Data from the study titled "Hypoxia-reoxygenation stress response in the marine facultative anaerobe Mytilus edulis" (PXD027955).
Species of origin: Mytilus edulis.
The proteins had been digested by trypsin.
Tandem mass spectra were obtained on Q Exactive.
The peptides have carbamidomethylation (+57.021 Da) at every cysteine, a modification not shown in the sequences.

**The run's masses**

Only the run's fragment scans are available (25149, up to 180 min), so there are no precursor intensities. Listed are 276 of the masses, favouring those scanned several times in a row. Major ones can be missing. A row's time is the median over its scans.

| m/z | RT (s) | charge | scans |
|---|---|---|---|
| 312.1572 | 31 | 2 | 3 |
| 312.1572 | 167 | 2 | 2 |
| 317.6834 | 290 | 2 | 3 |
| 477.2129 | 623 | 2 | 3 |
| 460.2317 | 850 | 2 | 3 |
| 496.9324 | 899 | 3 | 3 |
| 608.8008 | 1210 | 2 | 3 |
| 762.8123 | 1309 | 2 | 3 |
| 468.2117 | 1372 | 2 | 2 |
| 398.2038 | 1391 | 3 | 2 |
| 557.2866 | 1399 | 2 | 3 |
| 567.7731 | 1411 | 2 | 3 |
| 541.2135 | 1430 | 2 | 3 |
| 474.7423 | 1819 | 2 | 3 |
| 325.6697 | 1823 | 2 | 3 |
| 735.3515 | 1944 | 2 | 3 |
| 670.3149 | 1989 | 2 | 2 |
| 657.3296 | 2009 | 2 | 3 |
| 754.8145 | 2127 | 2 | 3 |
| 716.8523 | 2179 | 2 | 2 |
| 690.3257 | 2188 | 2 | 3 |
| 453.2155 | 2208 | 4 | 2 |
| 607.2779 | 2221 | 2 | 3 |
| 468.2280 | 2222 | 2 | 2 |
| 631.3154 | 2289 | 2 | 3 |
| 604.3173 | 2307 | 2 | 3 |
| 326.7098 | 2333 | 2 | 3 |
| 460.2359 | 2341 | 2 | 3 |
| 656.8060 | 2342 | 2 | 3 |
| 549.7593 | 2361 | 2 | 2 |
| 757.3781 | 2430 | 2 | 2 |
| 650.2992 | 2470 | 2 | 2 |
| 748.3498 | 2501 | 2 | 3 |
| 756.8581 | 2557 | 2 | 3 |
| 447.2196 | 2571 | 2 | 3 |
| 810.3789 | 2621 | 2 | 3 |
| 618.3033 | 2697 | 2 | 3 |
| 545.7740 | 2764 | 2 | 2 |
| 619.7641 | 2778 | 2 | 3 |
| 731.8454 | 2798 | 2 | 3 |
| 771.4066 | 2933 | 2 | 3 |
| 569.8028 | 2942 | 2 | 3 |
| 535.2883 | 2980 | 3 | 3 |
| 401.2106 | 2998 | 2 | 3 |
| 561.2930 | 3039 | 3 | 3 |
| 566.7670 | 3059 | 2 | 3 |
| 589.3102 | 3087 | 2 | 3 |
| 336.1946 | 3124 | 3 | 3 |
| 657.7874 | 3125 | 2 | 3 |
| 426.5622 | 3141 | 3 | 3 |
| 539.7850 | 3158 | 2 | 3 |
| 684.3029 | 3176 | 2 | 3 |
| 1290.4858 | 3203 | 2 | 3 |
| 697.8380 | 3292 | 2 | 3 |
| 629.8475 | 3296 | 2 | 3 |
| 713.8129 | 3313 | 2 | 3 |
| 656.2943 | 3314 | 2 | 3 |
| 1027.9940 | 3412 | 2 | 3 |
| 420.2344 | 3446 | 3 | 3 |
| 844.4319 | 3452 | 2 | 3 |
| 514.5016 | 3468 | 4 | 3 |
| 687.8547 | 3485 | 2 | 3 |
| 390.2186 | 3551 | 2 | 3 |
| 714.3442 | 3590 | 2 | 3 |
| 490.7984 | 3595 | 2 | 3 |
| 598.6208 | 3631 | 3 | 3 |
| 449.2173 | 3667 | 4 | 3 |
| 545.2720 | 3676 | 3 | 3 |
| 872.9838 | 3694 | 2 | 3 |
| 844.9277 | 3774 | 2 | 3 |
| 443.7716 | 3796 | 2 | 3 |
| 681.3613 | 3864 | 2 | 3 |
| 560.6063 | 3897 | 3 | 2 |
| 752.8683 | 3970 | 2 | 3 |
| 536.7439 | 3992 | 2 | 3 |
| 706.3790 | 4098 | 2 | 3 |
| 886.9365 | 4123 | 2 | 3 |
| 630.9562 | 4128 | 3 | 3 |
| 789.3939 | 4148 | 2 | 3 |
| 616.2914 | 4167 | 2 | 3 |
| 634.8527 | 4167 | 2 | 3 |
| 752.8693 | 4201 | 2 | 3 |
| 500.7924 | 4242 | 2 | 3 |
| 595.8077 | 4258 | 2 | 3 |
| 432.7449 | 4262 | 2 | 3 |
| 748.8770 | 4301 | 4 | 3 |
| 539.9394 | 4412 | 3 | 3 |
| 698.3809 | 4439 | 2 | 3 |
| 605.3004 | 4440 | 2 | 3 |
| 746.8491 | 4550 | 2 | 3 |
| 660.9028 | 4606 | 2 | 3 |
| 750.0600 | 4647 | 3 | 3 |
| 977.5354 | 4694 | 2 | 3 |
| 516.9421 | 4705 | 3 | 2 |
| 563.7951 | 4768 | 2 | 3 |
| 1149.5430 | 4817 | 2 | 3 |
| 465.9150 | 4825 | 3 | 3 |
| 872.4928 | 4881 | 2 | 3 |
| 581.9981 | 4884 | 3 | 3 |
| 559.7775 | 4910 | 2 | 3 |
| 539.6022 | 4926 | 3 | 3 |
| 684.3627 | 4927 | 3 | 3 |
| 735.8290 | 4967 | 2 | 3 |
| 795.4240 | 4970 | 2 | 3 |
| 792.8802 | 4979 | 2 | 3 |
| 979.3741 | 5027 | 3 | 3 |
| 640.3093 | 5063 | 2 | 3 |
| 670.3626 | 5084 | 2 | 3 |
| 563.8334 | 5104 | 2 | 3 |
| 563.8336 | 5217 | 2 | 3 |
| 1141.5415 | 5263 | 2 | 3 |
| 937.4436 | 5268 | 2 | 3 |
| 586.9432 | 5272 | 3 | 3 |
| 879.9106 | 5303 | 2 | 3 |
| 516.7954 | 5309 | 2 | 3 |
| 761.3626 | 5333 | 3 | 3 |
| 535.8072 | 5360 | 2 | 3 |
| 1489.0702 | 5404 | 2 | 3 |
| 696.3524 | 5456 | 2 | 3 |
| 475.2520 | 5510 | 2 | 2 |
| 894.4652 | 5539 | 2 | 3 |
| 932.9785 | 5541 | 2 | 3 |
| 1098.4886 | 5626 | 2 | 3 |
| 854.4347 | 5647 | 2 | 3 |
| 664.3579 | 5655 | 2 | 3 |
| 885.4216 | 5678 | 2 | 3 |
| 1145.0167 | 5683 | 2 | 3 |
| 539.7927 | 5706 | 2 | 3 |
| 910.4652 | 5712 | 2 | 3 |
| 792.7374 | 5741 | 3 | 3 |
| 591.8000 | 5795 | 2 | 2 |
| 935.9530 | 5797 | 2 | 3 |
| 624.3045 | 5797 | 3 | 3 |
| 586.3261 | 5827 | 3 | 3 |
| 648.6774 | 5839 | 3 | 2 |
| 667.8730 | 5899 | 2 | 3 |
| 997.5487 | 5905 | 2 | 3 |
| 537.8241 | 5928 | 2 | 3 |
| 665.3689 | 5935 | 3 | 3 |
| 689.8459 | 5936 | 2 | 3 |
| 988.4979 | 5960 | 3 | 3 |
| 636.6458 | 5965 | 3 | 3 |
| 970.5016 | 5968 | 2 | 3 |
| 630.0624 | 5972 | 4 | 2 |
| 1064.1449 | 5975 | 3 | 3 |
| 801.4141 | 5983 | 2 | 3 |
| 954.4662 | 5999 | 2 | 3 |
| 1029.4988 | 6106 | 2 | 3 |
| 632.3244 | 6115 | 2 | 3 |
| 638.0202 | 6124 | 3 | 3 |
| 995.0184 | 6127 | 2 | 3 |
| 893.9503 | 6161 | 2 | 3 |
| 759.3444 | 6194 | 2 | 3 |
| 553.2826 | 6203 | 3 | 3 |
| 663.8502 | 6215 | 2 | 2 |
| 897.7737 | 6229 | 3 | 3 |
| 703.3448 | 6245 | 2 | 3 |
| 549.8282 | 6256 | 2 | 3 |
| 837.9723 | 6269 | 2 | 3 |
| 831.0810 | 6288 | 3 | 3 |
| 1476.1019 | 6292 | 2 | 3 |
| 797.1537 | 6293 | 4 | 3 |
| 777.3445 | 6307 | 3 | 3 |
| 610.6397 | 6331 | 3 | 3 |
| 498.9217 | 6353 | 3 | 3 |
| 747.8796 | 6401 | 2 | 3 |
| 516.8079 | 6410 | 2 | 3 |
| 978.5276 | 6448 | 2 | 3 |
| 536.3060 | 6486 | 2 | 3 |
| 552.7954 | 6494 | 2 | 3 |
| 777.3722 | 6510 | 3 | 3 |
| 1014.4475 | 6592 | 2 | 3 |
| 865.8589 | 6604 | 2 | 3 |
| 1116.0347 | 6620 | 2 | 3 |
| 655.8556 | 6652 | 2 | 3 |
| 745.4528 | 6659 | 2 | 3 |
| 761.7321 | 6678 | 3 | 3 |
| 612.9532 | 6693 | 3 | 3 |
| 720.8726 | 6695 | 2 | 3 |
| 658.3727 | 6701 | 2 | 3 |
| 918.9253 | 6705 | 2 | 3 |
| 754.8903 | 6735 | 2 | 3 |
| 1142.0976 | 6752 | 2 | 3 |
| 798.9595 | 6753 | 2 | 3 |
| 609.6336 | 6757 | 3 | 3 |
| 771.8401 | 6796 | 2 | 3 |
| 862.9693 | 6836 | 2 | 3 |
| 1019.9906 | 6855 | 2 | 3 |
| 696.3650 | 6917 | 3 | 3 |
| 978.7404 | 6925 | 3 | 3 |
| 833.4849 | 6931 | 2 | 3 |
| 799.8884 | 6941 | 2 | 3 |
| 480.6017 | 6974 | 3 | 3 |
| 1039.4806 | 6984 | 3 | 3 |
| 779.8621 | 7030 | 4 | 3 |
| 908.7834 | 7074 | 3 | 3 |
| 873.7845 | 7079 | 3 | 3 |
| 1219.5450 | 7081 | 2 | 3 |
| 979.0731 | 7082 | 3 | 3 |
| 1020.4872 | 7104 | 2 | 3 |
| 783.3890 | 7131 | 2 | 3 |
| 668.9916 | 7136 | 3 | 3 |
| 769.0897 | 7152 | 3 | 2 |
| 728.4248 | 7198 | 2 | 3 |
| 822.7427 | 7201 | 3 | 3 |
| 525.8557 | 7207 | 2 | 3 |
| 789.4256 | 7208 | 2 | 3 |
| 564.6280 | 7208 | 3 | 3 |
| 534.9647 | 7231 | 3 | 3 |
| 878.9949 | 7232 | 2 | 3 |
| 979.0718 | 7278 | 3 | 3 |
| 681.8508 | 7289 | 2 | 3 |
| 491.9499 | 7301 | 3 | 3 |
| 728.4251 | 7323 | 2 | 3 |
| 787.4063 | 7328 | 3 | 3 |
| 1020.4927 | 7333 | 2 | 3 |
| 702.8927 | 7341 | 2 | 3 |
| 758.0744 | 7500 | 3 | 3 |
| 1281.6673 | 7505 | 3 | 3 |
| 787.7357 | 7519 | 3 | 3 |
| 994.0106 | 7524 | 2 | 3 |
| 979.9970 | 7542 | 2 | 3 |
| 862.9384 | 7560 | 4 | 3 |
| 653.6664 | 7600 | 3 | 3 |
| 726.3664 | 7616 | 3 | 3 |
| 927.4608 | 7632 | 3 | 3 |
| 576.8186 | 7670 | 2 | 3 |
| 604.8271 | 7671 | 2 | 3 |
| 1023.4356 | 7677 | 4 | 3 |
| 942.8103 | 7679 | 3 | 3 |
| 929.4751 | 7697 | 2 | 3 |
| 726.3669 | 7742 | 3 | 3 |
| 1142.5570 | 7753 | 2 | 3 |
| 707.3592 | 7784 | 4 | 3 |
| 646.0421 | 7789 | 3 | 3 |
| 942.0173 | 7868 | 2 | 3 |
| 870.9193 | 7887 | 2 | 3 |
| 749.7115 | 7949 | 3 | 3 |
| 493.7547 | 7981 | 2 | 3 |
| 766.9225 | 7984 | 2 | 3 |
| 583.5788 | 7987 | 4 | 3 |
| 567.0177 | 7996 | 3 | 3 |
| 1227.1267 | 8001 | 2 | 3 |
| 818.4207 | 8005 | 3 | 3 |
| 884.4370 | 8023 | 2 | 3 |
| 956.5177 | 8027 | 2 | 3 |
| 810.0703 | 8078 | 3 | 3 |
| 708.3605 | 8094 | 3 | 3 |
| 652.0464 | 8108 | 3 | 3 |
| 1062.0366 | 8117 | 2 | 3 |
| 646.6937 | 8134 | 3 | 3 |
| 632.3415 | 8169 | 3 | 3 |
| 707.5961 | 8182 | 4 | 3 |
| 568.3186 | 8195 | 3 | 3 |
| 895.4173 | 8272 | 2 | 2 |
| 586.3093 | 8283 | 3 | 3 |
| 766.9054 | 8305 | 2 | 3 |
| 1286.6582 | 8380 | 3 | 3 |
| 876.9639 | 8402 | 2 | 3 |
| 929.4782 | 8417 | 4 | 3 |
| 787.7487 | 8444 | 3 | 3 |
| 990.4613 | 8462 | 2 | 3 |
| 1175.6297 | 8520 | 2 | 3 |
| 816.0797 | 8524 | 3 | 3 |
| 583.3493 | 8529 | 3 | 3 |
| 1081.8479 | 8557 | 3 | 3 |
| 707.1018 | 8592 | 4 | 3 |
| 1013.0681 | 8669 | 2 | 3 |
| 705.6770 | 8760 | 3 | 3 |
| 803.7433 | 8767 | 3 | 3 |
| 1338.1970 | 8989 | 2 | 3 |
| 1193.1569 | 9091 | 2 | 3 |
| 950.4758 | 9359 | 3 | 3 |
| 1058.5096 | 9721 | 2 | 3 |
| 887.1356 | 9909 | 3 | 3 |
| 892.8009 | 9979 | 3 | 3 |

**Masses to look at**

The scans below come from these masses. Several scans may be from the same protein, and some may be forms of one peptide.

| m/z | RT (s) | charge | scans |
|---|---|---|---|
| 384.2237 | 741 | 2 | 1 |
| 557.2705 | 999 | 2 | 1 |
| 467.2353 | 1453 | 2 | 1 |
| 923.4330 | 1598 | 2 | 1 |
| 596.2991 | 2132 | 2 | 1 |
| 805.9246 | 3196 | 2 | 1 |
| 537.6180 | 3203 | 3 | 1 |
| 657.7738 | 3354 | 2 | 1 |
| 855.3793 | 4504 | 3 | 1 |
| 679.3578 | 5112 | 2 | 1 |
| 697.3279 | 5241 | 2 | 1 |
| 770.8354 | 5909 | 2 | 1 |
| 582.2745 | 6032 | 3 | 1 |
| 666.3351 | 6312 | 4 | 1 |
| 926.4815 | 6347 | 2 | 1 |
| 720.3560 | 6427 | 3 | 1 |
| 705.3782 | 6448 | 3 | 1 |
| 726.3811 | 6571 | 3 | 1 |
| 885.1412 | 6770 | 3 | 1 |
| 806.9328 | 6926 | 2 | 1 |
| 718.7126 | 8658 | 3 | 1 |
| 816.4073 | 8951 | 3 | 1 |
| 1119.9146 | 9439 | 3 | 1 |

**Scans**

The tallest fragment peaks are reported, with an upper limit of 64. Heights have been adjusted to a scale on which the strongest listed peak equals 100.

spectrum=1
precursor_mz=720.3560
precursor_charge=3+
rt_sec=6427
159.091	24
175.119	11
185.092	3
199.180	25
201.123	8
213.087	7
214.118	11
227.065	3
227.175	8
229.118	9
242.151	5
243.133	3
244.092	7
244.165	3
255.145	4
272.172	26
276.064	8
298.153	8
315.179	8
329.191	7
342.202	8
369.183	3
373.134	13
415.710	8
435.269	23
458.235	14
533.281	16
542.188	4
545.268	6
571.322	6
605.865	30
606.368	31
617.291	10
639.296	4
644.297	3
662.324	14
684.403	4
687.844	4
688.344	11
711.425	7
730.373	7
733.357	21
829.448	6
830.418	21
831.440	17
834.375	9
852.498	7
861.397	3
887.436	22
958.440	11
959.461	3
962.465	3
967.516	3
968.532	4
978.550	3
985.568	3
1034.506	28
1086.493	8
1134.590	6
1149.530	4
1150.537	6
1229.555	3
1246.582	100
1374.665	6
Peptide call: ILQDEWKPDFGPAEFNPR
P(correct): 99%
Protein: Formimidoyltransferase-cyclodeaminase (MEDL_62686, A0A8S3UY74)
Explained peaks: 159.09 imm. W; 175.12 y1; 185.09 internal PD-CO; 199.18 a2; 213.09 internal PD; 227.18 b2; 242.15 internal LQ; 244.09 internal QD; 255.15 y2-NH3; 272.17 y2; 315.18 internal WK; 369.18 y3-NH3; 373.13 internal QDE; 415.71 y7²⁺; 533.28 y4; 662.32 y5; 687.84 y12²⁺; 733.36 y6; 830.42 y7; 887.44 y8; 958.44 y16-NH3²⁺; 1034.51 y9; 1149.53 y10; 1229.56 y11-NH3; 1246.58 y11; 1374.67 y12

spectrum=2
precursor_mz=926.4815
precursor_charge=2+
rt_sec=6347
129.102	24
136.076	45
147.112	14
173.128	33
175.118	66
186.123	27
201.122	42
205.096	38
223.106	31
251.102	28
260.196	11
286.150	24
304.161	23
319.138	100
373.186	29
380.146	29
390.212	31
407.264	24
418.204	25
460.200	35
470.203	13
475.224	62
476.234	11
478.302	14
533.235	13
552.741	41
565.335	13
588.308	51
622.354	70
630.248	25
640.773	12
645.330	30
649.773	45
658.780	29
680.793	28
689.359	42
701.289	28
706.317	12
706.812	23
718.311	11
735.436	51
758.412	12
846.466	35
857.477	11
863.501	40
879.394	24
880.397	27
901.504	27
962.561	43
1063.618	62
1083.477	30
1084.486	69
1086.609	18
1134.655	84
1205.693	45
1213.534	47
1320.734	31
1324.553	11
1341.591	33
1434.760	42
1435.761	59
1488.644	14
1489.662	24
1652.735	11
Peptide call: FGNVDNAATVQLGSAFIK
P(correct): 99%
Protein: CPD (MEDL_19239, A0A8S3RDM3)
Explained peaks: 129.10 y1-H2O; 147.11 y1; 205.10 b2; 260.20 y2; 319.14 b3; 390.21 a4; 407.26 y3; 418.20 b4; 478.30 y4; 533.24 b5; 565.34 y5; 622.35 y6; 630.25 b6-NH3; 701.29 b7-NH3; 718.31 b7; 735.44 y7; 758.41 y15-H2O²⁺; 846.47 y8-NH3; 863.50 y8; 962.56 y9; 1063.62 y10; 1134.66 y11; 1205.69 y12; 1434.76 y14; 1435.76 y14 M+1

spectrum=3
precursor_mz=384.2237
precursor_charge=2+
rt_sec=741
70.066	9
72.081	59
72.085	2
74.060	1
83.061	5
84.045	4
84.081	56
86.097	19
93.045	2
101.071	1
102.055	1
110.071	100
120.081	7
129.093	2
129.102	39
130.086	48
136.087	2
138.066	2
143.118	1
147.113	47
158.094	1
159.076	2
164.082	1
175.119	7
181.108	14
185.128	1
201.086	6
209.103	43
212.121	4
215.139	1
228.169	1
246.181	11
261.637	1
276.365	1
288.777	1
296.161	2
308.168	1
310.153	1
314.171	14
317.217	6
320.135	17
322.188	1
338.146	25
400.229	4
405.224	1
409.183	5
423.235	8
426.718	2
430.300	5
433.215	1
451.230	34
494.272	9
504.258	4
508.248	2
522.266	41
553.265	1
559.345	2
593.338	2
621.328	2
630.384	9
Peptide call: HAEIAVK
P(correct): 99%
Protein: UspA domain-containing protein (MEDL_40570, A0A8S3TEA9)
Explained peaks: 72.08 imm. V; 84.05 imm. E-H2O; 84.08 imm. K-NH3; 86.10 imm. L/I; 102.06 imm. E; 110.07 imm. H; 129.10 y1-H2O; 130.09 y1-NH3; 147.11 y1; 181.11 a2; 185.13 internal IA; 201.09 internal AE; 209.10 b2; 228.17 y2-H2O; 246.18 y2; 261.64 b5²⁺; 296.16 internal AEI-H2O; 310.15 a3; 314.17 internal AEI; 317.22 y3; 320.14 b3-H2O; 338.15 b3; 423.24 a4; 430.30 y4; 433.22 b4-H2O; 451.23 b4; 494.27 a5; 504.26 b5-H2O; 522.27 b5; 559.35 y5; 630.38 y6

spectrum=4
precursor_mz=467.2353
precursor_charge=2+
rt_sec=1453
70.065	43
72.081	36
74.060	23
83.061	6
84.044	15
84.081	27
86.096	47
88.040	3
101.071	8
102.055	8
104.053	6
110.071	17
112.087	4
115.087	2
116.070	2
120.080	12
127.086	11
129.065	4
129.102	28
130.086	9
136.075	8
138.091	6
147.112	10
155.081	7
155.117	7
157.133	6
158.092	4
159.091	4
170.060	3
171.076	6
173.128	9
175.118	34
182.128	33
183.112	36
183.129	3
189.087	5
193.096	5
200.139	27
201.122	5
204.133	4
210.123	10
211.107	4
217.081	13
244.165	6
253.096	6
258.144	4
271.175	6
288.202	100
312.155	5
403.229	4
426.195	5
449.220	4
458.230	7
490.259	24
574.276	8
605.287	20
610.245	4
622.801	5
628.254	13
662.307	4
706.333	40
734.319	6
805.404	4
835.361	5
Peptide call: QVTDSDIR
P(correct): 99%
Protein: MACPF domain-containing protein (MEDL_24125, A0A8S3RP37)
Explained peaks: 72.08 imm. V; 74.06 imm. T; 84.04 imm. Q-NH3; 86.10 imm. L/I; 88.04 imm. D; 101.07 a1; 112.09 imm. R-NH3; 158.09 y1-NH3; 173.13 internal VT-CO; 175.12 y1; 183.11 internal VT-H2O; 189.09 internal TD-CO; 200.14 a2; 201.12 internal VT; 210.12 b2-H2O; 211.11 b2-NH3; 217.08 internal TD; 271.18 y2-NH3; 288.20 y2; 312.16 b3-NH3; 403.23 y3; 426.20 b4-H2O; 458.23 parent-H2O²⁺; 490.26 y4; 605.29 y5; 628.25 b6-H2O; 706.33 y6; 805.40 y7

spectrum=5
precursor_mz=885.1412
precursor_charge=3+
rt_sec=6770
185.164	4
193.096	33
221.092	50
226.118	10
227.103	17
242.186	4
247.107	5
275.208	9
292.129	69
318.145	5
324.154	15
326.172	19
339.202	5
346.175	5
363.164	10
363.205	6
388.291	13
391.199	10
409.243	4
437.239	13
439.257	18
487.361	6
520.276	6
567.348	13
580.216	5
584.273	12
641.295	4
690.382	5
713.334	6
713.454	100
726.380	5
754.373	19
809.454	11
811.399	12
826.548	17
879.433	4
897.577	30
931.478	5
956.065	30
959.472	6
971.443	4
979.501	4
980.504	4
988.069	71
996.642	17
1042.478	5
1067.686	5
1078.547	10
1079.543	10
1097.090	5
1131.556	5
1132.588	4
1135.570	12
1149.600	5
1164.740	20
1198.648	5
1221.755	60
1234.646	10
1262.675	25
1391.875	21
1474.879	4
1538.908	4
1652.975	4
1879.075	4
Peptide call: GYAVAGCPPELM[Oxidation]GIGPAVAIPEVLKK
P(correct): 99%
Protein: ACAA1 (MEDL_8492, A0A8S3Q8A2)
Explained peaks: 193.10 a2; 221.09 b2; 226.12 internal GPA; 227.10 internal PE; 242.19 internal LK; 275.21 y2; 292.13 b3; 324.15 internal PPE; 326.17 internal PEV; 339.20 internal IGPA; 363.21 a4; 388.29 y3; 391.20 b4; 437.24 internal PPEL; 439.26 internal IPEV; 487.36 y4; 567.35 internal PEVLK; 584.27 internal PPELM[Oxidation]; 641.30 internal PPELM[Oxidation]G; 713.45 y6; 826.55 y7; 897.58 y8; 956.07 y19-CH4SO²⁺; 988.07 y19²⁺; 996.64 y9; 1067.69 y10; 1164.74 y11; 1221.76 y12; 1391.88 y14; 1538.91 y15

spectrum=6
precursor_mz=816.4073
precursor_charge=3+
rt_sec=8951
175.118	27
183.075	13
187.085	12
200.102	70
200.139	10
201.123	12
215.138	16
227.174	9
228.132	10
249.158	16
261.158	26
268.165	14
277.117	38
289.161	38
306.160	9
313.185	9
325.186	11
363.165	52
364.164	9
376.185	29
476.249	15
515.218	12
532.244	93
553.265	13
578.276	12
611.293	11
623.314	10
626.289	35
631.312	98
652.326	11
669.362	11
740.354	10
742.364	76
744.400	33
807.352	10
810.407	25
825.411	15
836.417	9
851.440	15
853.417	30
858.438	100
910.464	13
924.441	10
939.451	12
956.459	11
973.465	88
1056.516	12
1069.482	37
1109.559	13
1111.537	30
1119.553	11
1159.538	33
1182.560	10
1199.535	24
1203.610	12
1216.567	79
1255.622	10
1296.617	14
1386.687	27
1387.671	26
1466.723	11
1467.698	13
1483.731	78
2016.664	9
Peptide call: AQYIFEVLPGLGWDNLVNENR
P(correct): 90%
Protein: a variant or close relative of MACPF domain-containing protein (MEDL_24125, A0A8S3RP37)
Explained peaks: 175.12 y1; 183.08 b2-NH3; 200.10 b2; 200.14 internal NL-CO; 228.13 internal NL; 261.16 internal IF; 268.17 internal LPG; 277.12 internal FE; 289.16 y2; 325.19 internal PGLG; 363.17 b3; 376.19 internal FEV; 476.25 b4; 515.22 y4-NH3; 532.24 y4; 553.27 internal YIFE; 623.31 b5; 626.29 internal PGLGWD; 631.31 y5; 742.36 y13²⁺; 744.40 y6; 810.41 parent-H2O³⁺; 858.44 y7; 973.47 y8; 1159.54 y9; 1199.54 y10-NH3; 1216.57 y10; 1483.73 y13

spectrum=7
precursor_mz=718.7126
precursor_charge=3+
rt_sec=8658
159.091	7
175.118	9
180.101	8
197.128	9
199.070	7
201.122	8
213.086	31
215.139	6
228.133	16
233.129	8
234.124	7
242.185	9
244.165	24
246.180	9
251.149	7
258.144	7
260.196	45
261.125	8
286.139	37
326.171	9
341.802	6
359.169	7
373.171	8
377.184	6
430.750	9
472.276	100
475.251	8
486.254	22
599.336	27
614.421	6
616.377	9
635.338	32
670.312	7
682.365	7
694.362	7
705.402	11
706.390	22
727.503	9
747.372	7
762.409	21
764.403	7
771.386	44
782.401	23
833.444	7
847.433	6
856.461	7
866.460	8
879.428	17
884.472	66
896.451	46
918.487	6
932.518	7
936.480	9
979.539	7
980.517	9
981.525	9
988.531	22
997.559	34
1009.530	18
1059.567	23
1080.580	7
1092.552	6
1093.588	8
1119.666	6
Peptide call: DGLLKEDLLM[Oxidation]LNFYPDLK via the M+1 peak
P(correct): 99%
Protein: von Willebrand factor A domain-containing protein 5A (MEDL_3871, A0A8S3PY41)
Explained peaks: 213.09 internal PD; 228.13 internal LN; 233.13 internal LM[Oxidation]-CO; 242.19 y2-H2O; 258.14 a3; 260.20 y2; 261.13 internal LM[Oxidation]; 286.14 b3; 326.17 internal PDL; 373.17 internal KED; 472.28 y4; 486.25 internal LKED; 635.34 y5; 764.40 y6-H2O; 771.39 b7; 782.40 y6; 866.46 b8-H2O; 879.43 y7-NH3; 884.47 b8; 896.45 y7; 979.54 b9-H2O; 980.52 b9-NH3; 981.53 b9-NH3 M+1; 997.56 b9; 1009.53 y8

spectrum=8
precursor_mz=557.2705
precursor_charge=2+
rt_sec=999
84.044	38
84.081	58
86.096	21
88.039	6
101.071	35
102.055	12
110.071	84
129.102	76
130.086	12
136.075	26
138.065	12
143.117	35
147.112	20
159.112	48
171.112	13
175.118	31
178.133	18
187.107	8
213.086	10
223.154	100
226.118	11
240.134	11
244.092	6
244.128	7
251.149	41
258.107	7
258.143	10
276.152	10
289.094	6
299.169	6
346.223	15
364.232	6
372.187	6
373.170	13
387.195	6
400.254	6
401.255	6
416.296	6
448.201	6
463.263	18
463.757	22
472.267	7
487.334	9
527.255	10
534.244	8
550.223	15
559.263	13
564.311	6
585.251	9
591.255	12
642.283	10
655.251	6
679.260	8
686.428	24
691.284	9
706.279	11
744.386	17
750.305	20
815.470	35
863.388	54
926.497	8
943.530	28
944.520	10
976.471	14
Peptide call: HIIAECQDK
P(correct): 99%
Protein: von Willebrand factor A domain-containing protein 5A (MEDL_3871, A0A8S3PY41)
Explained peaks: 84.04 imm. E-H2O; 84.08 imm. K-NH3; 86.10 imm. L/I; 88.04 imm. D; 101.07 imm. Q; 102.06 imm. E; 110.07 imm. H; 129.10 y1-H2O; 130.09 y1-NH3; 147.11 y1; 223.15 a2; 244.13 y2-H2O; 251.15 b2; 346.22 b3-H2O; 364.23 b3; 372.19 y3-H2O; 373.17 y3-NH3; 550.22 y4; 564.31 b5; 750.31 y6; 863.39 y7; 976.47 y8

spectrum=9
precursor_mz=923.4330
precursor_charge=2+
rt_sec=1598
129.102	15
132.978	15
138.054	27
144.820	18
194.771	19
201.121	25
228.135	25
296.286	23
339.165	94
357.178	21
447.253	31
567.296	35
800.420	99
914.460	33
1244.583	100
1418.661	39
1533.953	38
Peptide call: EVQASSSENNPNAANVSK
P(correct): 90%
Protein: Connector enhancer of kinase suppressor of ras 3,CNK3/IPCEF1 fusion protein,Connector enhancer of kinase suppressor of ras 2 (MEDL_39829, A0A8S3T7R5)
Explained peaks: 129.10 y1-H2O; 201.12 a2; 228.14 internal VQ; 339.17 b3-H2O; 357.18 b3; 447.25 y4; 800.42 y8; 914.46 y9; 1244.58 y12; 1418.66 y14

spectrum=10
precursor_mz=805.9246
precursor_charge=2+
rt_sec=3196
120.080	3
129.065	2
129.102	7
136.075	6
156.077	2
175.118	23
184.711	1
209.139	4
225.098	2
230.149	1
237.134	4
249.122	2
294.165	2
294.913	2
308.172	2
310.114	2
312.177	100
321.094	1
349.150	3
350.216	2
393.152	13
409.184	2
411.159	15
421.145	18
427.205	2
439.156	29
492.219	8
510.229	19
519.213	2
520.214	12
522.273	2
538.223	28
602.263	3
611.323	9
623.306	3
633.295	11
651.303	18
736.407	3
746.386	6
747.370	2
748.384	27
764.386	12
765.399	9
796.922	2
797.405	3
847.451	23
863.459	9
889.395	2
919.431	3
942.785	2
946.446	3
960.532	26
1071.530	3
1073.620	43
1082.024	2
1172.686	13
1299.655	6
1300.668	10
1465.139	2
Peptide call: EGDHVLLVHAIDHR
P(correct): 99%
Protein: UspA domain-containing protein (MEDL_40570, A0A8S3TEA9)
Explained peaks: 175.12 y1; 209.14 internal HV-CO; 237.13 internal HV; 294.17 y2-H2O; 308.17 internal VHA; 310.11 internal GDH; 312.18 y2; 350.22 internal HVL; 409.18 internal GDHV; 411.16 a4; 421.15 b4-H2O; 427.21 y3; 439.16 b4; 510.23 a5; 520.21 b5-H2O; 522.27 y4-H2O; 538.22 b5; 611.32 y5; 633.30 b6-H2O; 651.30 b6; 746.39 b7-H2O; 748.38 y6; 764.39 b7; 796.92 parent-H2O²⁺; 797.41 parent-NH3²⁺; 847.45 y7; 863.46 b8; 960.53 y8; 1073.62 y9; 1172.69 y10; 1299.66 b12; 1300.67 b12 M+1

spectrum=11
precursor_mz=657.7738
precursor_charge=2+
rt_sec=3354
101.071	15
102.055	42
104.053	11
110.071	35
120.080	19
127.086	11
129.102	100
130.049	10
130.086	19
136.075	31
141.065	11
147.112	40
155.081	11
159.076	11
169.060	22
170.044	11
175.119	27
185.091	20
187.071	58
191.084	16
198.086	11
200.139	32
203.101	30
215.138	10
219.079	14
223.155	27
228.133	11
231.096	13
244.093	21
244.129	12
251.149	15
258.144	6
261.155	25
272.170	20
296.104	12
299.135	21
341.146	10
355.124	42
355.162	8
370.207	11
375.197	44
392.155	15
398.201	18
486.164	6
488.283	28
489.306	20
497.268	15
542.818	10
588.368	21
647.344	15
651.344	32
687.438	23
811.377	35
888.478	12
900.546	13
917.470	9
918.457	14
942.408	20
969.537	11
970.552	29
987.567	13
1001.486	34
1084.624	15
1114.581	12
Peptide call: EGGEMCYLNNK
P(correct): 99%
Protein: SCP2 (MEDL_53388, A0A8S3UEM4)
Explained peaks: 102.06 a1; 104.05 imm. M; 129.10 y1-H2O; 130.09 y1-NH3; 136.08 imm. Y; 147.11 y1; 159.08 a2; 169.06 b2-H2O; 187.07 b2; 244.09 b3; 244.13 y2-NH3; 261.16 y2; 355.12 b4-H2O; 375.20 y3; 486.16 b5-H2O; 488.28 y4; 651.34 y5; 811.38 y6; 942.41 y7

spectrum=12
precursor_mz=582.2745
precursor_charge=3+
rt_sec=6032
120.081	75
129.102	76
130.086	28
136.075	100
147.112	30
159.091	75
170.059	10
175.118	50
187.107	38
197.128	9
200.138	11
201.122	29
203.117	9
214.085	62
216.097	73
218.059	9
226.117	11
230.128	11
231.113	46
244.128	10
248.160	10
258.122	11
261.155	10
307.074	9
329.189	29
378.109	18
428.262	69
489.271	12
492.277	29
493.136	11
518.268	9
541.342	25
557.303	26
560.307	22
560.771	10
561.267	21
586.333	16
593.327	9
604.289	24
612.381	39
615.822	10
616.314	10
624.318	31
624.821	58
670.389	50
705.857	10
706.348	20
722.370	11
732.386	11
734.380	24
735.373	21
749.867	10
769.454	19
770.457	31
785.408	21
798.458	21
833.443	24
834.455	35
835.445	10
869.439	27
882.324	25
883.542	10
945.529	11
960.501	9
Peptide call: QFWYCDLKDDLNK
P(correct): 90%
Protein: Transporter (MEDL_40197, A0A8S3SZQ8)
Explained peaks: 120.08 imm. F; 129.10 y1-H2O; 130.09 y1-NH3; 136.08 imm. Y; 147.11 y1; 159.09 imm. W; 244.13 y2-NH3; 258.12 b2-H2O; 261.16 y2; 489.27 y4; 560.77 y9²⁺; 604.29 y5; 732.39 y6; 882.32 b6-H2O; 960.50 y8

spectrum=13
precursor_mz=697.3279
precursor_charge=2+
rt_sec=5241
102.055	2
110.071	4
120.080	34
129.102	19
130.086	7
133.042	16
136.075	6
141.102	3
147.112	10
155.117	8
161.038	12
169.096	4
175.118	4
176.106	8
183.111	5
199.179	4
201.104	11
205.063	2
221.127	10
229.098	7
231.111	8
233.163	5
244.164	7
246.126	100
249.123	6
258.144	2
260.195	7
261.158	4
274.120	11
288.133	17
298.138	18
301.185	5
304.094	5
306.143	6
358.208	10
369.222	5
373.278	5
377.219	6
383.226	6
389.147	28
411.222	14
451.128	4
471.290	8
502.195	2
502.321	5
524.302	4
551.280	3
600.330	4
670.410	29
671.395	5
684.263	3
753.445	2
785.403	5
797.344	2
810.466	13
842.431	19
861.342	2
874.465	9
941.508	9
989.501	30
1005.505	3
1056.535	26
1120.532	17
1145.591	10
Peptide call: CIDMGM[Oxidation]PAEILK
P(correct): 98%
Protein: UspA domain-containing protein (MEDL_40570, A0A8S3TEA9)
Explained peaks: 102.06 imm. E; 129.10 y1-H2O; 130.09 y1-NH3; 133.04 a1; 147.11 y1; 246.13 a2; 260.20 y2; 274.12 b2; 298.14 internal PAE; 304.09 internal DMG; 373.28 y3; 389.15 b3; 411.22 internal PAEI; 451.13 internal DMGM[Oxidation]; 502.32 y4; 524.30 internal PAEIL; 670.41 y6; 753.45 y7-CH4SO; 810.47 y8-CH4SO; 874.47 y8; 941.51 y9-CH4SO; 1005.51 y9; 1056.54 y10-CH4SO; 1120.53 y10

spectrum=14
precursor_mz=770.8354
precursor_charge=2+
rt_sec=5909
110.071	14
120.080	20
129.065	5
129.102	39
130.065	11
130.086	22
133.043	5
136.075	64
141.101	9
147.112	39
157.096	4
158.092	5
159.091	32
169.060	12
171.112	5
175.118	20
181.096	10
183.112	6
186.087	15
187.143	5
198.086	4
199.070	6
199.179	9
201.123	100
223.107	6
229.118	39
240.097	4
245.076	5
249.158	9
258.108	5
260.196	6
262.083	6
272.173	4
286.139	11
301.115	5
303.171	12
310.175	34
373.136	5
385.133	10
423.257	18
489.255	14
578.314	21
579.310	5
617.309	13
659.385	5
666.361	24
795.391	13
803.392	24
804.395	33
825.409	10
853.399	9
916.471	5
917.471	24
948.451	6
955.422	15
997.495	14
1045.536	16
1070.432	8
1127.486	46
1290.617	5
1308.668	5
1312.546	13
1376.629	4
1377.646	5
Peptide call: DLGQGDCEGWLYK
P(correct): 90%
Protein: Connector enhancer of kinase suppressor of ras 3,CNK3/IPCEF1 fusion protein,Connector enhancer of kinase suppressor of ras 2 (MEDL_39829, A0A8S3T7R5)
Explained peaks: 129.10 y1-H2O; 130.09 y1-NH3; 133.04 imm. C(cam); 136.08 imm. Y; 147.11 y1; 158.09 internal GQ-CO; 159.09 imm. W; 171.11 internal LG; 186.09 internal GQ; 201.12 a2; 229.12 b2; 286.14 b3; 301.12 internal QGD; 310.18 y2; 423.26 y3; 666.36 y5; 795.39 y6; 955.42 y7; 1127.49 y9; 1312.55 y11

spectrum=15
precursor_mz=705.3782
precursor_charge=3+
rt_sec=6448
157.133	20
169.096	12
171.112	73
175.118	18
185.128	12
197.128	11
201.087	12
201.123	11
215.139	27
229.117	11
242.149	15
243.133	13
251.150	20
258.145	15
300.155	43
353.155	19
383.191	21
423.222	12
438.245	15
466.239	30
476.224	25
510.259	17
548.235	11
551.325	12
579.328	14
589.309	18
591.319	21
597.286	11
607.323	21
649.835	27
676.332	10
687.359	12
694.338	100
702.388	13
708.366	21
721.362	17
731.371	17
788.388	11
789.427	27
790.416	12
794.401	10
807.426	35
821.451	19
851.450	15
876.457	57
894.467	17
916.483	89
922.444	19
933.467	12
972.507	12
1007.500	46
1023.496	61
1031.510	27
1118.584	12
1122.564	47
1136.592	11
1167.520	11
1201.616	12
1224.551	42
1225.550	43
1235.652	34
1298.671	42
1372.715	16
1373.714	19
Peptide call: AVEIISQHLVTDLPSSFEK via the M+1 peak
P(correct): 99%
Protein: SCP2 (MEDL_53388, A0A8S3UEM4)
Explained peaks: 171.11 b2; 258.15 y2-H2O; 300.16 b3; 353.16 internal SQH; 423.22 y3; 466.24 internal ISQH; 510.26 y4; 548.24 internal PSSFE; 597.29 y5; 676.33 y6-H2O; 694.34 y6; 794.40 y14²⁺; 807.43 y7; 922.44 y8; 1023.50 y9; 1122.56 y10; 1235.65 y11; 1372.72 y12; 1373.71 y12 M+1

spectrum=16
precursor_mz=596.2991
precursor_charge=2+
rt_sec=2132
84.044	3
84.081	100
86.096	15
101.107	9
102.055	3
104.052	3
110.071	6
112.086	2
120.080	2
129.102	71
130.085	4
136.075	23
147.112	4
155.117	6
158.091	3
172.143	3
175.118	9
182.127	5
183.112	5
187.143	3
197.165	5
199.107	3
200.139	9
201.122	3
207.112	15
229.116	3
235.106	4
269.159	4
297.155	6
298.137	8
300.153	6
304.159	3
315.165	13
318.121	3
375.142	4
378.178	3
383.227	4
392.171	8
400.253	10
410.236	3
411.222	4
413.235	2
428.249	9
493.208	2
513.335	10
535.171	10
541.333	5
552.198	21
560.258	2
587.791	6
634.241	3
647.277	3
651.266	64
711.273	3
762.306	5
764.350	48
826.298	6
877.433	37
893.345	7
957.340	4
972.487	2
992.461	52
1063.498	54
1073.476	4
Peptide call: KADLIVCGCR
P(correct): 99%
Protein: UspA domain-containing protein (MEDL_40570, A0A8S3TEA9)
Explained peaks: 84.08 imm. K-NH3; 86.10 imm. L/I; 101.11 a1; 112.09 imm. R-NH3; 158.09 y1-NH3; 172.14 a2; 175.12 y1; 182.13 b2-H2O; 183.11 b2-NH3; 200.14 b2; 201.12 internal DL-CO; 229.12 internal DL; 297.16 b3-H2O; 298.14 b3-NH3; 300.15 internal ADL; 315.17 b3; 318.12 y2-NH3; 375.14 y3-NH3; 392.17 y3; 400.25 a4; 410.24 b4-H2O; 411.22 b4-NH3; 413.24 internal ADLI; 428.25 b4; 513.34 a5; 535.17 y4-NH3; 541.33 b5; 552.20 y4; 587.79 parent-NH3²⁺; 634.24 y5-NH3; 651.27 y5; 764.35 y6; 877.43 y7; 992.46 y8; 1063.50 y9
Likely co-fragmented peptide: AYMDAM[Oxidation]DCAK [z=2] - 147.11 y1; 235.11 b2; 378.18 y3; 493.21 y4; 711.27 y6; 826.30 y7; 957.34 y8

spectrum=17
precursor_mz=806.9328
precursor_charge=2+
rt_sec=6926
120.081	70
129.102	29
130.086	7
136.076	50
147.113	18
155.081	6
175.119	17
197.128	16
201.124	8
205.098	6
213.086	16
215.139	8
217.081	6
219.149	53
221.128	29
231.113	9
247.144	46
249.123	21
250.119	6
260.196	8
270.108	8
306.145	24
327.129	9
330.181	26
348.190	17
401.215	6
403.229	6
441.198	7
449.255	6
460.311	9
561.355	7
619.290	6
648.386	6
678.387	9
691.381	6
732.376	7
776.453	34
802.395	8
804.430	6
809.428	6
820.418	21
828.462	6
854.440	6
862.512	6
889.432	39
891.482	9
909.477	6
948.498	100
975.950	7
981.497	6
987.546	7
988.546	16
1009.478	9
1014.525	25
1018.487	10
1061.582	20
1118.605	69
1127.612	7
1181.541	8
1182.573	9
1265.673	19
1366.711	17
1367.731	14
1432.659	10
Peptide call: VFTFGIGDGASTSLIK
P(correct): 99%
Protein: von Willebrand factor A domain-containing protein 5A (MEDL_3871, A0A8S3PY41)
Explained peaks: 120.08 imm. F; 129.10 y1-H2O; 130.09 y1-NH3; 147.11 y1; 201.12 internal SL; 205.10 internal FG; 219.15 a2; 221.13 internal FT-CO; 231.11 internal FT-H2O; 247.14 b2; 249.12 internal FT; 260.20 y2; 306.15 internal TFG; 330.18 b3-H2O; 348.19 b3; 460.31 y4; 561.36 y5; 648.39 y6; 776.45 y8; 891.48 y9; 948.50 y10; 1061.58 y11; 1118.61 y12; 1265.67 y13; 1366.71 y14

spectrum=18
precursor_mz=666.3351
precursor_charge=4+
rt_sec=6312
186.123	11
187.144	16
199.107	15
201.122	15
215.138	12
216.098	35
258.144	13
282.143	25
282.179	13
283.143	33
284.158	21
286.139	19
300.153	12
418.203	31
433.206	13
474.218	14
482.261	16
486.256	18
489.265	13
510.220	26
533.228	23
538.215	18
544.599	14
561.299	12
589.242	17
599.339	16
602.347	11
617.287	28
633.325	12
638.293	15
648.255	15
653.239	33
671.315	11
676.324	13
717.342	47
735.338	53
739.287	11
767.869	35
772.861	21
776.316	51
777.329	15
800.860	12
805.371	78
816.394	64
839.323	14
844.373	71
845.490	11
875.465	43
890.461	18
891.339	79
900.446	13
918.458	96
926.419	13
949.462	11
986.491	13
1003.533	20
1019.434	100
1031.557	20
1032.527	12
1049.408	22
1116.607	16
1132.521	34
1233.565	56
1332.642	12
Peptide call: DGLFKDEIIPTTVTIKDQDDNER
P(correct): 99%
Protein: ACAA1 (MEDL_8492, A0A8S3Q8A2)
Explained peaks: 187.14 internal TI-CO; 199.11 internal PT; 201.12 internal TV; 215.14 internal TI; 258.14 a3; 282.14 internal PTT-H2O; 286.14 b3; 300.15 internal PTT; 418.20 y3; 433.21 b4; 486.26 internal KDEI; 510.22 y8²⁺; 533.23 y4; 544.60 y14³⁺; 561.30 b5; 617.29 y10²⁺; 648.26 y5; 676.32 b6; 717.34 y12²⁺; 767.87 y13²⁺; 776.32 y6; 805.37 b7; 816.39 y14²⁺; 890.46 a8; 891.34 y7; 900.45 b8-H2O; 918.46 b8; 1019.43 y8; 1132.52 y9; 1233.57 y10; 1332.64 y11

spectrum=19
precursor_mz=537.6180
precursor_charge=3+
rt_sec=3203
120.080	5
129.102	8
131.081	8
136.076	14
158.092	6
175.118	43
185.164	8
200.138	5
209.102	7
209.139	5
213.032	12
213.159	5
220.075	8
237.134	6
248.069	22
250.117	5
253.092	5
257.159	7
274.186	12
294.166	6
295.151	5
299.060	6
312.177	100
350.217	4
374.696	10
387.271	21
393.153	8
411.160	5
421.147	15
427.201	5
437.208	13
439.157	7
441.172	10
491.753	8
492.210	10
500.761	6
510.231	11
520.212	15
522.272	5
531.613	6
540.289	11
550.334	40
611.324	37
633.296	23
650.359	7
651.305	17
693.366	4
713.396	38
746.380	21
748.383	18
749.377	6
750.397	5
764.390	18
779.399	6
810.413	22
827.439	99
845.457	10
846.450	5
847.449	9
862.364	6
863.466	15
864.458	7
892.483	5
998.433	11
The same neutral mass as scan 10, in a different charge state and at about the same time. Recurring here: scan 10's b7, b8, y1, y2, y3, y5, y6 and y7.
Peptide call: EGDHVLLVHAIDHR
P(correct): 99%
Protein: UspA domain-containing protein (MEDL_40570, A0A8S3TEA9)
Explained peaks: 158.09 y1-NH3; 175.12 y1; 185.16 internal VL-CO; 209.10 internal HA; 209.14 internal HV-CO; 213.16 internal VL; 237.13 internal HV; 253.09 internal DH; 294.17 y2-H2O; 295.15 y2-NH3; 312.18 y2; 350.22 internal HVL; 374.70 y6²⁺; 411.16 a4; 421.15 b4-H2O; 427.20 y3; 439.16 b4; 491.75 b9-H2O²⁺; 500.76 b9²⁺; 520.21 b5-H2O; 522.27 y4-H2O; 531.61 parent-H2O³⁺; 540.29 y4; 611.32 y5; 633.30 b6-H2O; 651.31 b6; 746.38 b7-H2O; 748.38 y6; 764.39 b7; 845.46 b8-H2O; 847.45 y7; 863.47 b8
Likely co-fragmented peptide: SCNYYIVR [z=2] - 248.07 b2; 274.19 y2; 387.27 y3; 550.33 y4; 713.40 y5; 827.44 y6

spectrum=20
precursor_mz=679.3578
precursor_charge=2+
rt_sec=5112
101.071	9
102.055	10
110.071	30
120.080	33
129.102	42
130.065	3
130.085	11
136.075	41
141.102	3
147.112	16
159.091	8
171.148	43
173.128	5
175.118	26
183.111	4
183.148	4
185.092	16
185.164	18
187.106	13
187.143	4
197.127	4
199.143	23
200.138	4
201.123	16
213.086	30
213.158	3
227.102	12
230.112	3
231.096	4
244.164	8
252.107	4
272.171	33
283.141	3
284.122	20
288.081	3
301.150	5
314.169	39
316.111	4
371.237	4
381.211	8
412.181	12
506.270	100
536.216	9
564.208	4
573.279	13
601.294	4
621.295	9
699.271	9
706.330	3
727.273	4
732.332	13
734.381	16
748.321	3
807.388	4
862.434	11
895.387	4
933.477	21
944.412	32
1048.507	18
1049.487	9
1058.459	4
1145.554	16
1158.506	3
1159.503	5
Peptide call: VLPDAQLDPSFR
P(correct): 99%
Protein: MACPF domain-containing protein (MEDL_24125, A0A8S3RP37)
Explained peaks: 101.07 imm. Q; 120.08 imm. F; 175.12 y1; 185.16 a2; 213.16 b2; 284.12 internal PDA; 412.18 internal PDAQ; 506.27 y4; 573.28 y10²⁺; 621.30 y5; 734.38 y6; 862.43 y7; 933.48 y8; 1048.51 y9; 1145.55 y10

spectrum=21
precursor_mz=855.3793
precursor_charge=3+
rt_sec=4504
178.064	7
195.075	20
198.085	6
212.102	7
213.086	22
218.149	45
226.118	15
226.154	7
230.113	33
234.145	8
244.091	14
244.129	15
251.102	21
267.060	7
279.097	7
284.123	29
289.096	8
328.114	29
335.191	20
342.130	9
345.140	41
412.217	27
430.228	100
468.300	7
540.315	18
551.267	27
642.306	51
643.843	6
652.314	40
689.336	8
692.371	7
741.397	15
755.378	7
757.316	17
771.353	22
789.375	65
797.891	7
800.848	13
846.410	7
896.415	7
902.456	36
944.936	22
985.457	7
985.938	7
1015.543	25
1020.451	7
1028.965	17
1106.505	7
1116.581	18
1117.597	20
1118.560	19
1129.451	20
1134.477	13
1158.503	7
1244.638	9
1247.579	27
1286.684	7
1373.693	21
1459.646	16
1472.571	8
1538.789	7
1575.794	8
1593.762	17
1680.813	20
Peptide call: TQDYSCQSGYEQTLLHTSETSK via the M+1 peak
P(correct): 60%
Also possible: TQDYSCQ[Deamidated]SGYEQTLLHTSETSK, probability 25%
A deamidated peptide is hard to tell from a heavier isotope of the unmodified one.
Protein: MACPF domain-containing protein (MEDL_24125, A0A8S3RP37)
Explained peaks (best match): 212.10 b2-H2O; 213.09 b2-NH3; 230.11 b2; 234.15 y2; 244.09 internal QD; 251.10 internal YS; 279.10 internal DY; 289.10 internal CQ; 328.11 b3-NH3; 335.19 y3; 345.14 b3; 551.27 y5; 652.31 y6; 771.35 y7-H2O; 789.38 y7; 896.42 y16-NH3²⁺; 902.46 y8; 1015.54 y9; 1116.58 y10; 1158.50 y20-H2O²⁺; 1244.64 y11; 1373.69 y12; 1593.76 y14; 1680.81 y15

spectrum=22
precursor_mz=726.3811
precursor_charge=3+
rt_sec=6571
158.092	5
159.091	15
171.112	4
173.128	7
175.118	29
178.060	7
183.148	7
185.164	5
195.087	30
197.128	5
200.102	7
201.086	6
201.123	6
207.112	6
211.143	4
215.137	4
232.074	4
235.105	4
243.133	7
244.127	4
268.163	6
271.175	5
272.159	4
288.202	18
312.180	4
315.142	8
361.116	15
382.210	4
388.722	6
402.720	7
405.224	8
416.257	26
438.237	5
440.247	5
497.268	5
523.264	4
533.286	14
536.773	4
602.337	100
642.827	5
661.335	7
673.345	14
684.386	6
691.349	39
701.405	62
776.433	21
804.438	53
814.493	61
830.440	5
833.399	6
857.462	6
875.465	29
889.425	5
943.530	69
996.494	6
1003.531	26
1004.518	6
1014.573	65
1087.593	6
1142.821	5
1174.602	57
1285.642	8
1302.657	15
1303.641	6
Peptide call: GHPIGATGLAQCAELVWQLR
P(correct): 99%
Protein: SCP2 (MEDL_53388, A0A8S3UEM4)
Explained peaks: 158.09 y1-NH3; 159.09 imm. W; 171.11 internal IG; 175.12 y1; 183.15 internal PI-CO; 195.09 b2; 200.10 internal AQ; 201.09 internal AE; 211.14 internal PI; 215.14 internal EL-CO; 232.07 internal CA; 243.13 internal EL; 268.16 internal PIG; 271.18 y2-NH3; 272.16 internal TGL; 288.20 y2; 315.14 internal WQ; 361.12 internal CAE; 402.72 b9²⁺; 405.22 b4; 416.26 y3; 438.24 b10²⁺; 440.25 internal PIGAT; 497.27 internal PIGATG; 533.29 b6; 602.34 y4; 642.83 y10-H2O²⁺; 673.35 b8-H2O; 684.39 y5-NH3; 691.35 b8; 701.41 y5; 776.43 a9; 804.44 b9; 814.49 y6; 857.46 b10-H2O; 875.47 b10; 943.53 y7; 1003.53 b11; 1014.57 y8; 1174.60 y9; 1285.64 y10-NH3; 1302.66 y10

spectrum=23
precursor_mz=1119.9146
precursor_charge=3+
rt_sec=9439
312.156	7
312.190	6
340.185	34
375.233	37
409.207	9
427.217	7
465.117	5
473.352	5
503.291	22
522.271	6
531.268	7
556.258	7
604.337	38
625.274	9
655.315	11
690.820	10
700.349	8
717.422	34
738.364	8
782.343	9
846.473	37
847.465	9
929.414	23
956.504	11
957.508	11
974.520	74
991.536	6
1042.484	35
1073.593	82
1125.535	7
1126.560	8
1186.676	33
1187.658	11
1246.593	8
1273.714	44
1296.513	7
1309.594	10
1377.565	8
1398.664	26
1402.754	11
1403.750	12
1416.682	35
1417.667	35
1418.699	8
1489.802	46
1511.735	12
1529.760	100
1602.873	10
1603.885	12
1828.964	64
Peptide call: N[Deamidated]GFPLDHFITTTALPELSESLVQELTQSIR
P(correct): 95%
Protein: MACPF domain-containing protein (MEDL_24125, A0A8S3RP37)
Explained peaks: 340.19 internal LPE; 375.23 y3; 427.22 internal PELS; 503.29 y4; 556.26 internal PELSE; 604.34 y5; 717.42 y6; 782.34 b7; 846.47 y7; 929.41 b8; 956.50 y8-H2O; 957.51 y8-NH3; 974.52 y8; 1042.48 b9; 1073.59 y9; 1125.54 b10-H2O; 1186.68 y10; 1273.71 y11; 1398.66 b13-H2O; 1402.75 y12; 1403.75 y12 M+1; 1416.68 b13; 1489.80 y13; 1511.74 b14-H2O; 1529.76 b14; 1602.87 y14; 1603.89 y14 M+1; 1828.96 y16

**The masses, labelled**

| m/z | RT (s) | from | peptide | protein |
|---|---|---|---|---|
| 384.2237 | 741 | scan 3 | HAEIAVK | UspA domain-containing protein (A0A8S3TEA9) |
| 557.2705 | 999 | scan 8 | HIIAECQDK | von Willebrand factor A domain-containing protein 5A (A0A8S3PY41) |
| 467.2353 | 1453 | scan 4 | QVTDSDIR | MACPF domain-containing protein (A0A8S3RP37) |
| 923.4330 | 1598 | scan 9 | EVQASSSENNPNAANVSK | Connector enhancer of kinase suppressor of ras 3,CNK3/IPCEF1 fusion protein,Connector enhancer of kinase suppressor of ras 2 (A0A8S3T7R5) |
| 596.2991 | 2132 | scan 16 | KADLIVCGCR | UspA domain-containing protein (A0A8S3TEA9) |
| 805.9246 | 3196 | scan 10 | EGDHVLLVHAIDHR | UspA domain-containing protein (A0A8S3TEA9) |
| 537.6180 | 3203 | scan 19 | EGDHVLLVHAIDHR | UspA domain-containing protein (A0A8S3TEA9) |
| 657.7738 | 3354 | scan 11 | EGGEMCYLNNK | SCP2 (A0A8S3UEM4) |
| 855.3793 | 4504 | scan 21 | TQDYSCQSGYEQTLLHTSETSK via the M+1 peak (uncertain) | MACPF domain-containing protein (A0A8S3RP37) |
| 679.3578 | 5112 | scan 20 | VLPDAQLDPSFR | MACPF domain-containing protein (A0A8S3RP37) |
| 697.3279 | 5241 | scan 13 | CIDMGM[Oxidation]PAEILK | UspA domain-containing protein (A0A8S3TEA9) |
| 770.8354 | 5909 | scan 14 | DLGQGDCEGWLYK | Connector enhancer of kinase suppressor of ras 3,CNK3/IPCEF1 fusion protein,Connector enhancer of kinase suppressor of ras 2 (A0A8S3T7R5) |
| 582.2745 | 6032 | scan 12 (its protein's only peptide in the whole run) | QFWYCDLKDDLNK | Transporter (A0A8S3SZQ8) (rests on one peptide) |
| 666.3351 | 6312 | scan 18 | DGLFKDEIIPTTVTIKDQDDNER | ACAA1 (A0A8S3Q8A2) |
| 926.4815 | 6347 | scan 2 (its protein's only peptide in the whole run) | FGNVDNAATVQLGSAFIK | CPD (A0A8S3RDM3) (rests on one peptide) |
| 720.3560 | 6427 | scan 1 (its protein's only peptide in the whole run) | ILQDEWKPDFGPAEFNPR | Formimidoyltransferase-cyclodeaminase (A0A8S3UY74) (rests on one peptide) |
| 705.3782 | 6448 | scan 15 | AVEIISQHLVTDLPSSFEK via the M+1 peak | SCP2 (A0A8S3UEM4) |
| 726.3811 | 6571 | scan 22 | GHPIGATGLAQCAELVWQLR | SCP2 (A0A8S3UEM4) |
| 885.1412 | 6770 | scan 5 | GYAVAGCPPELM[Oxidation]GIGPAVAIPEVLKK | ACAA1 (A0A8S3Q8A2) |
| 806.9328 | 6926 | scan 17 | VFTFGIGDGASTSLIK | von Willebrand factor A domain-containing protein 5A (A0A8S3PY41) |
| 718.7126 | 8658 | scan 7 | DGLLKEDLLM[Oxidation]LNFYPDLK via the M+1 peak | von Willebrand factor A domain-containing protein 5A (A0A8S3PY41) |
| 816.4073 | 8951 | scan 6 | AQYIFEVLPGLGWDNLVNENR | a variant or close relative of MACPF domain-containing protein (A0A8S3RP37) |
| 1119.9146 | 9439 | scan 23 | N[Deamidated]GFPLDHFITTTALPELSESLVQELTQSIR | MACPF domain-containing protein (A0A8S3RP37) |

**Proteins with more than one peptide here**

- Scans 3, 10, 13, 16 and 19: 4 peptides of UspA domain-containing protein (MEDL_40570, A0A8S3TEA9). These scans cover residues 21-27, 36-49, 89-100 and 117-126 of its 157 residues.
- Scans 4, 6, 20, 21 and 23: 5 peptides of MACPF domain-containing protein (MEDL_24125, A0A8S3RP37) or of its close relatives.
- Scans 5 and 18: 2 peptides of ACAA1 (MEDL_8492, A0A8S3Q8A2). These scans cover residues 215-237 and 304-329 of its 422 residues.
- Scans 7, 8 and 17: 3 peptides of von Willebrand factor A domain-containing protein 5A (MEDL_3871, A0A8S3PY41). These scans cover residues 76-84, 255-272 and 388-403 of its 836 residues.
- Scans 9 and 14: 2 peptides of Connector enhancer of kinase suppressor of ras 3,CNK3/IPCEF1 fusion protein,Connector enhancer of kinase suppressor of ras 2 (MEDL_39829, A0A8S3T7R5). These scans cover residues 140-157 and 891-903 of its 1259 residues.
- Scans 11, 15 and 22: 3 peptides of SCP2 (MEDL_53388, A0A8S3UEM4). These scans cover residues 71-89, 160-170 and 183-202 of its 242 residues.